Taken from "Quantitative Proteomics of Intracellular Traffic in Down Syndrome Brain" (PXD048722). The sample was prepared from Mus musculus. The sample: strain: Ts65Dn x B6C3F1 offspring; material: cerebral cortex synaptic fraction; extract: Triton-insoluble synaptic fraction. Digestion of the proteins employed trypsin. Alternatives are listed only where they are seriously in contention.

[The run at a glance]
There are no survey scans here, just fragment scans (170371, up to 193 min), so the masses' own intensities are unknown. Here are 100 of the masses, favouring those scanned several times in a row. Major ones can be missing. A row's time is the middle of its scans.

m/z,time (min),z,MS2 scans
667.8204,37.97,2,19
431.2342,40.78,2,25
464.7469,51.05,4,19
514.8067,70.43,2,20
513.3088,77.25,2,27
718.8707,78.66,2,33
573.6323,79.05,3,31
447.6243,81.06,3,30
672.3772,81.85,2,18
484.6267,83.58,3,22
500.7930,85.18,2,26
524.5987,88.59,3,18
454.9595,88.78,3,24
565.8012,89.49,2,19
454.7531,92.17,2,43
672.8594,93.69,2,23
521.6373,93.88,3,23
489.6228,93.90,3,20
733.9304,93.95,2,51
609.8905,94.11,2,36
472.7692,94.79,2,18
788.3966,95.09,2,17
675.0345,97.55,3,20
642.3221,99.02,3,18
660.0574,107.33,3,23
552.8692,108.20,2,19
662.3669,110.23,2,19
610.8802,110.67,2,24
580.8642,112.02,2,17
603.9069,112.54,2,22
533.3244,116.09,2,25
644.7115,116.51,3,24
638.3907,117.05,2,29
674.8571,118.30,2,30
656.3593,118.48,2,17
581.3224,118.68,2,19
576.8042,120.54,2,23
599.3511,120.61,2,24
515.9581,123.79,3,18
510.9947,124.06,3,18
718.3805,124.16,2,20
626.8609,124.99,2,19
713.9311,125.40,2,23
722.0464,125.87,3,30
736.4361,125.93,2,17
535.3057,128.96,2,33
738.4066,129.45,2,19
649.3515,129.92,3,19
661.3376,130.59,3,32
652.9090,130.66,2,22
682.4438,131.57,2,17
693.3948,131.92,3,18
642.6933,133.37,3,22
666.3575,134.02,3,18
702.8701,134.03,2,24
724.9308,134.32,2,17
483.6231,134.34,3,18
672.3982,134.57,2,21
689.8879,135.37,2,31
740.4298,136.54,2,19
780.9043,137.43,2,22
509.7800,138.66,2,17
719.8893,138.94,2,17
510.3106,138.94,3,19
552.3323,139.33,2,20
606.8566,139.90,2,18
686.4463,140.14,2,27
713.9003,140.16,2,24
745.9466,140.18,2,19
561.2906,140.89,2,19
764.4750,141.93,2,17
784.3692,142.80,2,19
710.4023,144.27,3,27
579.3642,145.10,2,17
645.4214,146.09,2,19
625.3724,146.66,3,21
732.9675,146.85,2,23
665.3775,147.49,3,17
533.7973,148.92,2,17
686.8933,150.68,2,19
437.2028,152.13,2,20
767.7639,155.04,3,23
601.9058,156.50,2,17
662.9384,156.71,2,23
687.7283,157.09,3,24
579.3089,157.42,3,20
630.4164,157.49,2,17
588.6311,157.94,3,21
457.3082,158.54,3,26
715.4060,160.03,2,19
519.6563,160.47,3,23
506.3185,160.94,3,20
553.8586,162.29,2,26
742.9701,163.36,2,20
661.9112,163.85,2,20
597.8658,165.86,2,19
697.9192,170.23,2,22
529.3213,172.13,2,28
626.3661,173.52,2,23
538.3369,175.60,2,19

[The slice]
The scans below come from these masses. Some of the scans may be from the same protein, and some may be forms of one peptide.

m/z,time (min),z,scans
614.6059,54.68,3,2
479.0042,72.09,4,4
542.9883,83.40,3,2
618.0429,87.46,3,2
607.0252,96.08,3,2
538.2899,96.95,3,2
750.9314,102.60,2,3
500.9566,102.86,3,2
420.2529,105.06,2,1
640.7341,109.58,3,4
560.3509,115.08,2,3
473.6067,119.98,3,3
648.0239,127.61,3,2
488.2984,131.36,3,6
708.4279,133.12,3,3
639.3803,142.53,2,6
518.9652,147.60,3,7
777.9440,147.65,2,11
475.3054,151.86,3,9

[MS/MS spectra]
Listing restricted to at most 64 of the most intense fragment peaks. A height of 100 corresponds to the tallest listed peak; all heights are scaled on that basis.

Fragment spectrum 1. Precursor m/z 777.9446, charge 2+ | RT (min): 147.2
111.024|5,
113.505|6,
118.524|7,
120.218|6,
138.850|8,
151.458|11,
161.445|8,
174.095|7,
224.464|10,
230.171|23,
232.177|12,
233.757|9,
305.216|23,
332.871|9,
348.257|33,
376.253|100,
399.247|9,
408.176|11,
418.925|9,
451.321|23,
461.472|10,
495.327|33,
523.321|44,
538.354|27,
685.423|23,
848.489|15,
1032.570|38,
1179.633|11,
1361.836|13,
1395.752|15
Peaks accounted for:
ion	m/z
y1	451.321
y2	538.354
y3	685.423
y4	848.489
y6	1032.570
y7	1179.633
b1	376.253
b2	523.321
a1	348.257
a2	495.327
tag ion	305.216
Best match: (tmtpro)-AFPSYFSK(tmtpro)
Probability correct: 99%

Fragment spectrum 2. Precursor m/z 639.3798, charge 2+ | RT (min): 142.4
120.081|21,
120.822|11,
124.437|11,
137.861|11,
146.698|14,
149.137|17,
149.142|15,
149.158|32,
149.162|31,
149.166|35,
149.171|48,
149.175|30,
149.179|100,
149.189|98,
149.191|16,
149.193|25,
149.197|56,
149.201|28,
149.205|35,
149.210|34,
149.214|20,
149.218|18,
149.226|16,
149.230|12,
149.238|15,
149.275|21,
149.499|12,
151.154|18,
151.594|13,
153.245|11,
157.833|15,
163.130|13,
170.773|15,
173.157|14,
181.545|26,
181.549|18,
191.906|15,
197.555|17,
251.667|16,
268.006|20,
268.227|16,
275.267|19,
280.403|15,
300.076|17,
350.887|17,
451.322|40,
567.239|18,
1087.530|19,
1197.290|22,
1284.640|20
Peaks accounted for: -
Best match: none found

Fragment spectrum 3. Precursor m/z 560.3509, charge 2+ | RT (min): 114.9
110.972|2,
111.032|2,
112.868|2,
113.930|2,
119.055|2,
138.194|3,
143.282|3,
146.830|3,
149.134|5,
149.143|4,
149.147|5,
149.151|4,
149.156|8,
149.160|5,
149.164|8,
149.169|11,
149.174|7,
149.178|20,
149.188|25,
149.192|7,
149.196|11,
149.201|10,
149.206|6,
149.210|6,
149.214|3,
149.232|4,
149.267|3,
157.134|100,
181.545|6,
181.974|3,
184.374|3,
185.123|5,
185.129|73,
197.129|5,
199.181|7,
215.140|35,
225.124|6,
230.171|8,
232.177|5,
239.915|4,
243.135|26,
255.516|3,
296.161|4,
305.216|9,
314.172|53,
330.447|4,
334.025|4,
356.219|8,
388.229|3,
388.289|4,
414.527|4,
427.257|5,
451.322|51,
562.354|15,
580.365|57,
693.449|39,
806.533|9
Peaks accounted for:
ion	m/z
y1	451.322
y2	580.365
y3	693.449
y4	806.533
b2	185.129
b3	314.172
b4	427.257
y2-H2O	562.354
b3-H2O	296.161
a2	157.134
internal-IE-CO	215.140
internal-IE-H2O	225.124
internal-IE	243.135
internal-IEL	356.219
tag ion	305.216
Best match: AIELLEK(tmtpro)
Probability correct: 85%
Not ruled out: ALELLEK(tmtpro) - 5%; AIEILEK(tmtpro) - 5%

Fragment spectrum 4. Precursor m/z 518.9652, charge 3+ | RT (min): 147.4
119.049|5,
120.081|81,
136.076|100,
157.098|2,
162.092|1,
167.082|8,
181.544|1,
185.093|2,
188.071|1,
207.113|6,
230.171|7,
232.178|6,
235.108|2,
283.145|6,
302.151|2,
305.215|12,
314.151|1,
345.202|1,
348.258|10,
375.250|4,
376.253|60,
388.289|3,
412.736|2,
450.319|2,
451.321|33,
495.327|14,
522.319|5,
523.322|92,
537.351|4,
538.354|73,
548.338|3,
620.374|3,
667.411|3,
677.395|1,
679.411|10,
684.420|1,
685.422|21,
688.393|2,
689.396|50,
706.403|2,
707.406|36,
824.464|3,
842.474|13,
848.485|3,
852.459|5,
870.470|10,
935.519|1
Same neutral mass as scan 1, at another charge and at about the same time. Shared peaks include that scan's b1, b2, y1, y2, y3 and y4.
Peaks accounted for:
ion	m/z
y1	451.321
y2	538.354
y3	685.422
y4	848.485
y5	935.519
b1	376.253
b2	523.322
b3	620.374
b4	707.406
b5	870.470
y3-H2O	667.411
b4-H2O	689.396
b5-H2O	852.459
a1	348.258
a2	495.327
a4	679.411
a5	842.474
internal-PS-CO	157.098
internal-PS-H2O	167.082
internal-PS	185.093
internal-FS-CO	207.113
internal-FS	235.108
imm F	120.081
imm Y	136.076
tag ion	305.215
Best match: (tmtpro)-AFPSYFSK(tmtpro)
Probability correct: 99%

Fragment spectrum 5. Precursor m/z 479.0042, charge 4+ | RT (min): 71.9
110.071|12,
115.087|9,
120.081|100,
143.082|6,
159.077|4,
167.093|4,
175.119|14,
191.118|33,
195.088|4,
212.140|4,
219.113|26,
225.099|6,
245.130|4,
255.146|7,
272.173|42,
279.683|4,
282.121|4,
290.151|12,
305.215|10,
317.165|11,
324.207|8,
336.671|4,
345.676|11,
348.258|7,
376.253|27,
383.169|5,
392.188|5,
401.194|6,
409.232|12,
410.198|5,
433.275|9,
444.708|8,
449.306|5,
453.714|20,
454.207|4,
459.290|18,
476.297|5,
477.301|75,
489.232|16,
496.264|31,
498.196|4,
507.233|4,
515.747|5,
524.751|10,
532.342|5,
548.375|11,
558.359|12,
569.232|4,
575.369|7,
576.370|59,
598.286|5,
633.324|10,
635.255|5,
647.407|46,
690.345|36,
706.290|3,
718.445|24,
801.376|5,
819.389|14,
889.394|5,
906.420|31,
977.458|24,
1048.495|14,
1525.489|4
Peaks accounted for:
ion	m/z
y1	175.119
y2	272.173
y3	409.232
y4	496.264
y5	633.324
y5^2	317.165
y6	690.345
y6^2	345.676
y7	819.389
y7^2	410.198
y8	906.420
y8^2	453.714
y9	977.458
y9^2	489.232
y10	1048.495
y10^2	524.751
y11^2	598.286
b1	376.253
b2	477.301
b3	576.370
b4	647.407
b5	718.445
y2-NH3	255.146
y6-H2O^2	336.671
y7-H2O	801.376
y7-H2O^2	401.194
y8-NH3	889.394
y8-H2O^2	444.708
y10-H2O^2	515.747
b2-H2O	459.290
b3-H2O	558.359
a1	348.258
a2	449.306
a3	548.375
internal-AA-CO	115.087
internal-AA	143.082
internal-AS	159.077
internal-GH-CO	167.093
internal-AF-CO	191.118
internal-GH	195.088
internal-AF	219.113
internal-HS	225.099
internal-GHS	282.121
internal-AAF	290.151
imm H	110.071
imm F	120.081
tag ion	305.215
Best match: (tmtpro)-ATVAAFAASEGHSHPR
Probability correct: 99%

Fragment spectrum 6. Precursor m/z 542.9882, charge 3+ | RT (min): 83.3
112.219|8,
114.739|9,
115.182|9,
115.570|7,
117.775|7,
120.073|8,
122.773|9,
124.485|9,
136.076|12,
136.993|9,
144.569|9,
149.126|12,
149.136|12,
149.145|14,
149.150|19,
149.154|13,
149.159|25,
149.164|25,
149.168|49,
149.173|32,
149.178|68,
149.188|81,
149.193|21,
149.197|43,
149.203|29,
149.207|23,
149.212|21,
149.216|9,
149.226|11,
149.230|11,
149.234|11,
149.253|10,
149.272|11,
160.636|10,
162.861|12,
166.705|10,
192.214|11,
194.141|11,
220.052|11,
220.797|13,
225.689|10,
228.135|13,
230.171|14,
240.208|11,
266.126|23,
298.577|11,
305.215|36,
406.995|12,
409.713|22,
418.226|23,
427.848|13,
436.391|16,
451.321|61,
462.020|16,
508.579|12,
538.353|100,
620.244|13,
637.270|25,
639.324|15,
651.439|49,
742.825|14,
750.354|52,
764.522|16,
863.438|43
Peaks accounted for:
ion	m/z
y1	451.321
y2	538.353
y3	651.439
y4	764.522
b2	228.135
b6	750.354
b7	863.438
tag ion	305.215
Best match: LNEQHQLILSK(tmtpro)
Probability correct: 99%

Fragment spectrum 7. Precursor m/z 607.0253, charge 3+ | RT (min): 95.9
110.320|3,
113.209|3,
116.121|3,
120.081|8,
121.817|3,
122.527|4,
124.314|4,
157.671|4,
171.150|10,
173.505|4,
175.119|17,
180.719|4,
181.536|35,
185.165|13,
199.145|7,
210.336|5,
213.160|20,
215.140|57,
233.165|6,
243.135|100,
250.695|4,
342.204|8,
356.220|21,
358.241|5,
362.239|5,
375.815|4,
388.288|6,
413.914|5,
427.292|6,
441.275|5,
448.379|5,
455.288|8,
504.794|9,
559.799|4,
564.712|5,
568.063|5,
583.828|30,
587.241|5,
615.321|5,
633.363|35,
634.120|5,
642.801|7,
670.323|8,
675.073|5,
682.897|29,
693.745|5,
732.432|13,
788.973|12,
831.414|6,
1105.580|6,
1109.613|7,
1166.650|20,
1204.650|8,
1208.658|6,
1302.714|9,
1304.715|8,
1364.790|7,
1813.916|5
Peaks accounted for:
ion	m/z
y1	175.119
y6^2	504.794
y8	1166.650
y8^2	583.828
y9^2	633.363
y10	1364.790
y10^2	682.897
y11^2	732.432
y12^2	788.973
b2	243.135
b3	356.220
b4	455.288
a2	215.140
a4	427.292
internal-VV-CO	171.150
internal-IV-CO	185.165
internal-VV	199.145
internal-IV	213.160
internal-EIV	342.204
internal-EIVV	441.275
Best match: IEIVVVGTGNK(tmtpro)TER
Probability correct: 99%

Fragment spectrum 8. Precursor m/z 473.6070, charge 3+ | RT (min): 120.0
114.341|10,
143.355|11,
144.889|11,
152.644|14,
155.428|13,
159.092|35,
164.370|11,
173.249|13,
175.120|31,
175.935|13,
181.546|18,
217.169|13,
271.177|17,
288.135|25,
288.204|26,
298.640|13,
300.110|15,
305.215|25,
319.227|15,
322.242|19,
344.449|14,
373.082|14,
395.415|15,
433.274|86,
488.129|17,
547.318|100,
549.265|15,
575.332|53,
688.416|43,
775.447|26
Peaks accounted for:
ion	m/z
y1	175.120
y2	288.204
y4	575.332
y5	688.416
y6	775.447
b1	433.274
b2	547.318
y2-NH3	271.177
internal-TW	288.135
imm W	159.092
tag ion	305.215
Best match: (tmtpro)-QNPSITWIR
Probability correct: 99%

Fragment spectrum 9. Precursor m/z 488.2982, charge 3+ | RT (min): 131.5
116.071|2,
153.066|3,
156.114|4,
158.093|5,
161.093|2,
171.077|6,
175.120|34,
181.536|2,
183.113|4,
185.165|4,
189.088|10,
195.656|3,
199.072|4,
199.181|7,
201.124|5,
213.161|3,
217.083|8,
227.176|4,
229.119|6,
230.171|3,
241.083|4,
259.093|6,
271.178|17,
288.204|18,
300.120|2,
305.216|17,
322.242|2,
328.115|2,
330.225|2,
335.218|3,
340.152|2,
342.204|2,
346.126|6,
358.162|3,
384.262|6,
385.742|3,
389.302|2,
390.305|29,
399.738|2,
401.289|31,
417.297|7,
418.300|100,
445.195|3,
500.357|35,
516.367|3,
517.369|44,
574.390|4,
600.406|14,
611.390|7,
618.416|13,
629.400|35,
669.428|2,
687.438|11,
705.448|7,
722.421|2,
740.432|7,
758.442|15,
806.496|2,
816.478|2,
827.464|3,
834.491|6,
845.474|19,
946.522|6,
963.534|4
Peaks accounted for:
ion	m/z
y1	175.120
y2	288.204
y3	401.289
y4	500.357
y5	629.400
y6	758.442
y7	845.474
y8	946.522
b1	418.300
b2	517.369
b3	618.416
b4	705.448
b5	834.491
b6	963.534
y1-NH3	158.093
y2-NH3	271.178
y3-NH3	384.262
y5-H2O	611.390
y6-H2O	740.432
y7-H2O	827.464
b3-H2O	600.406
b4-H2O	687.438
b5-H2O	816.478
a1	390.305
a5	806.496
internal-TS-CO	161.093
internal-TS-H2O	171.077
internal-VT-H2O	183.113
internal-VI-CO	185.165
internal-TS	189.088
internal-SE-H2O	199.072
internal-II-CO	199.181
internal-VT	201.124
internal-VI	213.161
internal-SE	217.083
internal-II	227.176
internal-EV	229.119
internal-EE-H2O	241.083
internal-EE	259.093
internal-SEE-H2O	328.115
internal-EEV-H2O	340.152
internal-EVI	342.204
internal-SEE	346.126
internal-EEV	358.162
internal-SEEV	445.195
tag ion	305.216
Best match: (tmtpro)-IVTSEEVIIR
Probability correct: 99%

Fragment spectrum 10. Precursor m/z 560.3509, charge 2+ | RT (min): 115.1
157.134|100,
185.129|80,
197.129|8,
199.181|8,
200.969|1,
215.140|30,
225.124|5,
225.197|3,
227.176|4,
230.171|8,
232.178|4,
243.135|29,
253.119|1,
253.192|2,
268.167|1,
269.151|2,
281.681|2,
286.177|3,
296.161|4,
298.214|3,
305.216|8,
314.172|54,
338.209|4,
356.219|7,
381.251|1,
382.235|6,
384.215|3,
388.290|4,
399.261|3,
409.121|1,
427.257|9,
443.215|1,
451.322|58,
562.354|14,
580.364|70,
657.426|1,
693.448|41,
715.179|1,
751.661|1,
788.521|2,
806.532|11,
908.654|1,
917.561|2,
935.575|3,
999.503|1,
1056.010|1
The same precursor as scan 3 and at about the same time. Shared peaks include that scan's b2, b3, b4, y1, y2, y3 and y4.
Peaks accounted for:
ion	m/z
y1	451.322
y2	580.364
y3	693.448
y4	806.532
y5	935.575
b2	185.129
b3	314.172
b4	427.257
y2-H2O	562.354
y4-H2O	788.521
y5-H2O	917.561
b3-H2O	296.161
a2	157.134
a3	286.177
a4	399.261
internal-LL-CO	199.181
internal-IE-CO	215.140
internal-IE-H2O	225.124
internal-LL	227.176
internal-IE	243.135
internal-IEL-H2O	338.209
internal-IEL	356.219
tag ion	305.216
Best match: AIELLEK(tmtpro)
Probability correct: 85%
Not ruled out: ALELLEK(tmtpro) - 5%; AIEILEK(tmtpro) - 5%

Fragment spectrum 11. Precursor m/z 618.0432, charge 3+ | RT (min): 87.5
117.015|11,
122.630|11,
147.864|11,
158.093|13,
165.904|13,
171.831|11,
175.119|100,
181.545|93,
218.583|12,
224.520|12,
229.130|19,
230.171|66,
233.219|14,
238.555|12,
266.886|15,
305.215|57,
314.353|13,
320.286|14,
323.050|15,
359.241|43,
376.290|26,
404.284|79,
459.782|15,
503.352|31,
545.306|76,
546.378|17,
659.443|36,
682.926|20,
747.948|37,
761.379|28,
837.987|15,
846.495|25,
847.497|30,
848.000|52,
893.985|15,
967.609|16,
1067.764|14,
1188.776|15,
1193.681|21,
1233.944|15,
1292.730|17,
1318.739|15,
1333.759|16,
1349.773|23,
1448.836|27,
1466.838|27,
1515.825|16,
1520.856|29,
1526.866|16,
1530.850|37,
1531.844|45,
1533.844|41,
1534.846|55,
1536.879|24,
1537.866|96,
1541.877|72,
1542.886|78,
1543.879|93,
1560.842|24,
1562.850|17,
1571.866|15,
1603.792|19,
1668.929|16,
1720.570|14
Peaks accounted for:
ion	m/z
y1	175.119
y3	359.241
y5	545.306
y7	761.379
y8	1193.681
y10	1349.773
y11	1448.836
b1	404.284
b2	503.352
b4	659.443
b5^2	546.378
b8^2	682.926
y1-NH3	158.093
y2-NH3	229.130
a1	376.290
tag ion	305.215
Best match: (tmtpro)-VVGVK(tmtpro)SEGEIAR
Probability correct: 99%

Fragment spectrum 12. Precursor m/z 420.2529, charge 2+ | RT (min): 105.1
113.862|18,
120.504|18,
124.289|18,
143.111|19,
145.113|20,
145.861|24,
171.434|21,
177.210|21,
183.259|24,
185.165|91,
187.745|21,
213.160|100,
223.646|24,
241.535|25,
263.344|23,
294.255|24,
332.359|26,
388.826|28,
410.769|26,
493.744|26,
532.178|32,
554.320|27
Peaks accounted for: -
Best match: not identified

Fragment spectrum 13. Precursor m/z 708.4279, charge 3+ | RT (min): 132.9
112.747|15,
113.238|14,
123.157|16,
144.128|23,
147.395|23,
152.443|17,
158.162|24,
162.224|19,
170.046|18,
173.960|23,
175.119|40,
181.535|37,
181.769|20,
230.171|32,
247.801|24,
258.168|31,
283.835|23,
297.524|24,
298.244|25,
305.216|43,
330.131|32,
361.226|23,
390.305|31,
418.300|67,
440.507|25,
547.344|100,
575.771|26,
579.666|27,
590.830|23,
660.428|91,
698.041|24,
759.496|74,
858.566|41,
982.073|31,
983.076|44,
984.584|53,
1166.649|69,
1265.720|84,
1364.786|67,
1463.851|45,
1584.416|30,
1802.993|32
Relative to scan 7, the neutral mass is about 304.21 Da heavier. Shared peaks include scan 7's y1, y8 and y10. Shifted by that mass: scan 7's b2 to 547.344, b3 to 660.428, b4 to 759.496.
Peaks accounted for:
ion	m/z
y1	175.119
y8	1166.649
y9	1265.720
y10	1364.786
y11	1463.851
b1	418.300
b2	547.344
b3	660.428
b4	759.496
b5	858.566
a1	390.305
tag ion	305.216
Best match: (tmtpro)-IEIVVVGTGNK(tmtpro)TER
Probability correct: 99%

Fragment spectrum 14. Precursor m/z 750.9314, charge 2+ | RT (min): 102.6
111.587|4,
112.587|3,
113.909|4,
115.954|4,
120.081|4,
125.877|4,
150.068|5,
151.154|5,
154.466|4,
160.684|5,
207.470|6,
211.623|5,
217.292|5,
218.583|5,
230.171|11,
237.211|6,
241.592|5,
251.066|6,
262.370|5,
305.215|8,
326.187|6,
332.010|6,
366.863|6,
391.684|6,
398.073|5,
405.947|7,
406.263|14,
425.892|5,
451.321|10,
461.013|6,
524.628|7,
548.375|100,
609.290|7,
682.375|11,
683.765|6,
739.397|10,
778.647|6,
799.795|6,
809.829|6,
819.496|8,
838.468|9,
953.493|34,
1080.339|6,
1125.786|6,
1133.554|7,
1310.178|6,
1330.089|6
Peaks accounted for:
ion	m/z
y1	451.321
y2	548.375
y5	819.496
b1	406.263
b3	682.375
b4	739.397
b5	838.468
b6	953.493
imm F	120.081
tag ion	305.215
Best match: (tmtpro)-TFEGVDPK(tmtpro)
Probability correct: 99%

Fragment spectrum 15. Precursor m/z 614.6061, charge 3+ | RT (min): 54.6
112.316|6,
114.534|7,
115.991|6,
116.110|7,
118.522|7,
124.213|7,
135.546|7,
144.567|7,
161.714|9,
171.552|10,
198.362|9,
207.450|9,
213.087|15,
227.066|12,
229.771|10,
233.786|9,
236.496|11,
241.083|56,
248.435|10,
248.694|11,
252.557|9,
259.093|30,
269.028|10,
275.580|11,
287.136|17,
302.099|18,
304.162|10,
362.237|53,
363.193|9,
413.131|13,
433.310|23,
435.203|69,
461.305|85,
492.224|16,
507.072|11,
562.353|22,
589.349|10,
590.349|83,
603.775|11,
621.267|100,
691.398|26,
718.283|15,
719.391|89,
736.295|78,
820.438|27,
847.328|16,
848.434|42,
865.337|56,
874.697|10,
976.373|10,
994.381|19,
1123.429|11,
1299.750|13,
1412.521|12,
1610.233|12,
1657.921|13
Peaks accounted for:
ion	m/z
y2	304.162
y3	435.203
y5	621.267
y6	736.295
y7	865.337
y8	994.381
y9	1123.429
b1	362.237
b2	461.305
b3	590.349
b4	719.391
b5	848.434
y2-NH3	287.136
y6-H2O	718.283
y7-H2O	847.328
y8-H2O	976.373
a2	433.310
a3	562.353
a4	691.398
a5	820.438
internal-EE-H2O	241.083
internal-EE	259.093
internal-EDG	302.099
Best match: (tmtpro)-GVEEEEEDGEMRE
Probability correct: 99%

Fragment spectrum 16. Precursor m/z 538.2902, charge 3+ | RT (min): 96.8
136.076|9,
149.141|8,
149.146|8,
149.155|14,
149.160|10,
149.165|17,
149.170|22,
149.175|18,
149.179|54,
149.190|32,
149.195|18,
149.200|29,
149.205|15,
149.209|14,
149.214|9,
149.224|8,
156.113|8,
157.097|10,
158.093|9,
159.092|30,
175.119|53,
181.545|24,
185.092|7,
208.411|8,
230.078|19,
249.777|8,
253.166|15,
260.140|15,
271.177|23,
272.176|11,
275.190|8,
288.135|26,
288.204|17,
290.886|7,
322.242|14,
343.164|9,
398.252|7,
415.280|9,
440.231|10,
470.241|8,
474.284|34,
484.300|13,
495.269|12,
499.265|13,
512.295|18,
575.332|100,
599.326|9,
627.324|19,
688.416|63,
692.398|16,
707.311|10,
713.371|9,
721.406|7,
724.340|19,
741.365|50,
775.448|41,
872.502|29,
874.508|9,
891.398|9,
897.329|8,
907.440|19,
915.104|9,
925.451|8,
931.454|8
Compared with scan 8, the neutral mass is about 194.05 Da heavier. The peaks in common include that scan's y1, y2, y4, y5 and y6. Shifted by that mass: scan 8's b1 to 627.324 (b5 here), b2 to 741.365 (b6 here).
Peaks accounted for:
ion	m/z
y1	175.119
y2	288.204
y3	474.284
y4	575.332
y5	688.416
y6	775.448
y7	872.502
y11^2	692.398
b2	230.078
b3	343.164
b4	499.265
b5	627.324
b6	741.365
b8	925.451
y1-NH3	158.093
y2-NH3	271.177
b6-NH3	724.340
b8-H2O	907.440
a5	599.326
a6	713.371
internal-PS-CO	157.097
internal-PS	185.092
internal-TW-CO	260.140
internal-TW	288.135
internal-LRQ	398.252
internal-LRQN	512.295
imm W	159.092
Best match: NDLRQNPSITWIR
Probability correct: 99%

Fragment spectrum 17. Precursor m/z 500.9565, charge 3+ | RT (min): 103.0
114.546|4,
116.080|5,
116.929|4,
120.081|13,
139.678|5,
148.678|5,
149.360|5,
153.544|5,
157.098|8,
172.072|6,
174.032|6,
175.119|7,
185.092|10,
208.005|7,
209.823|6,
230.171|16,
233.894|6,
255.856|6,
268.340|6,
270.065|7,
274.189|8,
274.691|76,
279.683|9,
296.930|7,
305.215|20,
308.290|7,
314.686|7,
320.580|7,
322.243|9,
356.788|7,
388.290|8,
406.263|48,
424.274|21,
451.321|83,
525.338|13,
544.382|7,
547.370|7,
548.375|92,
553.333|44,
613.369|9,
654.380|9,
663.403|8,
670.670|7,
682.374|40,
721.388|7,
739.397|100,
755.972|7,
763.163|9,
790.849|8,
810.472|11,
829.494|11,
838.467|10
Same neutral mass as scan 14, in a different charge state and at about the same time. Shared peaks include scan 14's b1, b3, b4, b5, y1 and y2.
Peaks accounted for:
ion	m/z
y1	451.321
y2	548.375
y2^2	274.691
y3	663.403
b1	406.263
b2	553.333
b3	682.374
b4	739.397
b5	838.467
b4-H2O	721.388
a2	525.338
a3	654.380
a5	810.472
internal-GV	157.098
imm F	120.081
tag ion	305.215
Best match: (tmtpro)-TFEGVDPK(tmtpro)
Probability correct: 99%

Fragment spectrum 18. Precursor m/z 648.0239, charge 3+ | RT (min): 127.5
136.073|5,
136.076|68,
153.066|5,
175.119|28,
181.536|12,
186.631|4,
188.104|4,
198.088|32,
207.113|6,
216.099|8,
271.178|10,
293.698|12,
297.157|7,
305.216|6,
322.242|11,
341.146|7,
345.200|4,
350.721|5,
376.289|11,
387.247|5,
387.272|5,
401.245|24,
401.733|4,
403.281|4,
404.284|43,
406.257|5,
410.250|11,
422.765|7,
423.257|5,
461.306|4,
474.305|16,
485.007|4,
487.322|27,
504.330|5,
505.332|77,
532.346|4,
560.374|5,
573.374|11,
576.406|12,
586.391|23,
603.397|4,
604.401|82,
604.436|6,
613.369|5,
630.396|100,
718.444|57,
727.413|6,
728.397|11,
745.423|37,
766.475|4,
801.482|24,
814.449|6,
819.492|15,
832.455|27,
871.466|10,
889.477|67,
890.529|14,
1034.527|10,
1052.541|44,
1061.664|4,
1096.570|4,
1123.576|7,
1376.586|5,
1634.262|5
Peaks accounted for:
ion	m/z
y1	175.119
y3	387.272
y4	474.305
y5	573.374
y6	630.396
y7	745.423
y8	832.455
y9	889.477
y10	1052.541
y11	1123.576
b1	404.284
b2	505.332
b3	604.401
b4	718.444
b5	819.492
b6	890.529
y2-NH3	271.178
y6-NH3	613.369
y7-H2O	727.413
y7-NH3	728.397
y8-H2O	814.449
y9-H2O	871.466
y10-H2O	1034.527
b2-H2O	487.322
b3-H2O	586.391
b5-H2O	801.482
a1	376.289
a3	576.406
internal-NT-CO	188.104
internal-NT-H2O	198.088
internal-NT	216.099
imm Y	136.076
tag ion	305.216
Best match: (tmtpro)-VTVNTAYGSN(deam)GVSVLR
Probability correct: 99%

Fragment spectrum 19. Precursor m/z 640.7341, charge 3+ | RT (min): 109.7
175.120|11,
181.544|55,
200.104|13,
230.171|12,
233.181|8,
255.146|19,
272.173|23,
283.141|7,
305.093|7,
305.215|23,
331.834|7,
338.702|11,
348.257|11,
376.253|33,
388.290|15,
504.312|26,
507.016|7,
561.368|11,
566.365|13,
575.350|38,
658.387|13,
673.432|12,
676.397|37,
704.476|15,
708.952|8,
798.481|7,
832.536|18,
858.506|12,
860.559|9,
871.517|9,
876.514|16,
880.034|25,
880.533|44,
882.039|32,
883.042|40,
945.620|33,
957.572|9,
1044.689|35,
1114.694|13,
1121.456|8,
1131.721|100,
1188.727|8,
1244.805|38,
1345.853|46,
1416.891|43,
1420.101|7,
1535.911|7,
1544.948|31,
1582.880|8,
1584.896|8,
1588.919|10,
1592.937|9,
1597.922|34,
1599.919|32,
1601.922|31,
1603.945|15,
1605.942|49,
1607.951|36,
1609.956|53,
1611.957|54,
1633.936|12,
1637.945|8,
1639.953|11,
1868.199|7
Peaks accounted for:
ion	m/z
y1	175.120
y2	272.173
y3	704.476
y4	832.536
y5	945.620
y6	1044.689
y7	1131.721
y7^2	566.365
y8	1244.805
y9	1345.853
y9^2	673.432
y10	1416.891
y10^2	708.952
y11	1544.948
b1	376.253
b2	504.312
b3	575.350
b4	676.397
b6	876.514
y2-NH3	255.146
y7-NH3	1114.694
b4-H2O	658.387
b6-H2O	858.506
b7-H2O	957.572
a1	348.257
internal-QA	200.104
internal-QK(tmtpro)	561.368
tag ion	305.215
Best match: (tmtpro)-AQATISVLQK(tmtpro)PR
Probability correct: 99%

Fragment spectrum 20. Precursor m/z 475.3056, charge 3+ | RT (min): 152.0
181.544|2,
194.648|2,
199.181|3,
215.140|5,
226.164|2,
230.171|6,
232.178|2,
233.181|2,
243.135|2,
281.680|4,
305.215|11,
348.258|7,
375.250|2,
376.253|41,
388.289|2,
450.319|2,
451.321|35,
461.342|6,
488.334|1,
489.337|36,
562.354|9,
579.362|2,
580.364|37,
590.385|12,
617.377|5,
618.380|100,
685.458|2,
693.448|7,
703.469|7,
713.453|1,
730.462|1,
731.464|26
Relative to scan 3, this peptide measures about 304.21 Da heavier. Recurring here: that scan's y1, y2 and y3. Shifted by that mass: scan 3's b2 to 489.337, b3 to 618.380, b4 to 731.464.
Peaks accounted for:
ion	m/z
y1	451.321
y1^2	226.164
y2	580.364
y3	693.448
b1	376.253
b2	489.337
b3	618.380
b4	731.464
y2-H2O	562.354
y2-H2O^2	281.680
b4-H2O	713.453
a1	348.258
a2	461.342
a3	590.385
a4	703.469
internal-IE-CO	215.140
internal-IE	243.135
tag ion	305.215
Best match: (tmtpro)-AIELLEK(tmtpro)
Probability correct: 85%
Not ruled out: (tmtpro)-ALELLEK(tmtpro) - 5%; (tmtpro)-AIEILEK(tmtpro) - 5%

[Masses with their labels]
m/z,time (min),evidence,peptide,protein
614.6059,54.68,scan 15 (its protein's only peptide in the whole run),(tmtpro)-GVEEEEEDGEMRE,Snrpf (rests on one peptide)
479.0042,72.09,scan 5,(tmtpro)-ATVAAFAASEGHSHPR,Lin7c (or a close relative)
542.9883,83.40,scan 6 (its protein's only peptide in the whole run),LNEQHQLILSK(tmtpro),Smap1 (rests on one peptide)
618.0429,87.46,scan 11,(tmtpro)-VVGVK(tmtpro)SEGEIAR,Gdi2
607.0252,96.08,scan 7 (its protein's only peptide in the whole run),IEIVVVGTGNK(tmtpro)TER,Ndufaf3 (rests on one peptide)
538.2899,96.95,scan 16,NDLRQNPSITWIR,Nptn
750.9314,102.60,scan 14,(tmtpro)-TFEGVDPK(tmtpro),Gdi2
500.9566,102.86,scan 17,(tmtpro)-TFEGVDPK(tmtpro),Gdi2
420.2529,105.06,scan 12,unlabelled,-
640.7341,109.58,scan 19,(tmtpro)-AQATISVLQK(tmtpro)PR,Nptn
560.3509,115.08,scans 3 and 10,AIELLEK(tmtpro),Lin7c (or a close relative)
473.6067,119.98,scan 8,(tmtpro)-QNPSITWIR,Nptn
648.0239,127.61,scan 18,(tmtpro)-VTVNTAYGSN(deam)GVSVLR,Nptn
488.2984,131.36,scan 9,(tmtpro)-IVTSEEVIIR,Nptn
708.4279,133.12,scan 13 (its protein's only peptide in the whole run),(tmtpro)-IEIVVVGTGNK(tmtpro)TER,Ndufaf3 (rests on one peptide)
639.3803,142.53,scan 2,unlabelled,-
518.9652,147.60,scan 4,(tmtpro)-AFPSYFSK(tmtpro),Uqcrq
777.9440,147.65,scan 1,(tmtpro)-AFPSYFSK(tmtpro),Uqcrq
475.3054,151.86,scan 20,(tmtpro)-AIELLEK(tmtpro),Lin7c (or a close relative)

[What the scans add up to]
- Scans 3, 5, 10 and 20: 2 peptides of Protein lin-7 homolog C (Lin7c, O88952). These scans cover residues 17-23 and 77-92 of its 197 residues. Each could also come from a close relative.
- Scans 8, 9, 16, 18 and 19: 5 peptides of Neuroplastin (Nptn, P97300). These scans cover residues 87-102 and 125-159 of its 397 residues.
- Scans 11, 14 and 17: 2 peptides of Rab GDP dissociation inhibitor beta (Gdi2, Q61598). These scans cover residues 157-164 and 265-276 of its 445 residues.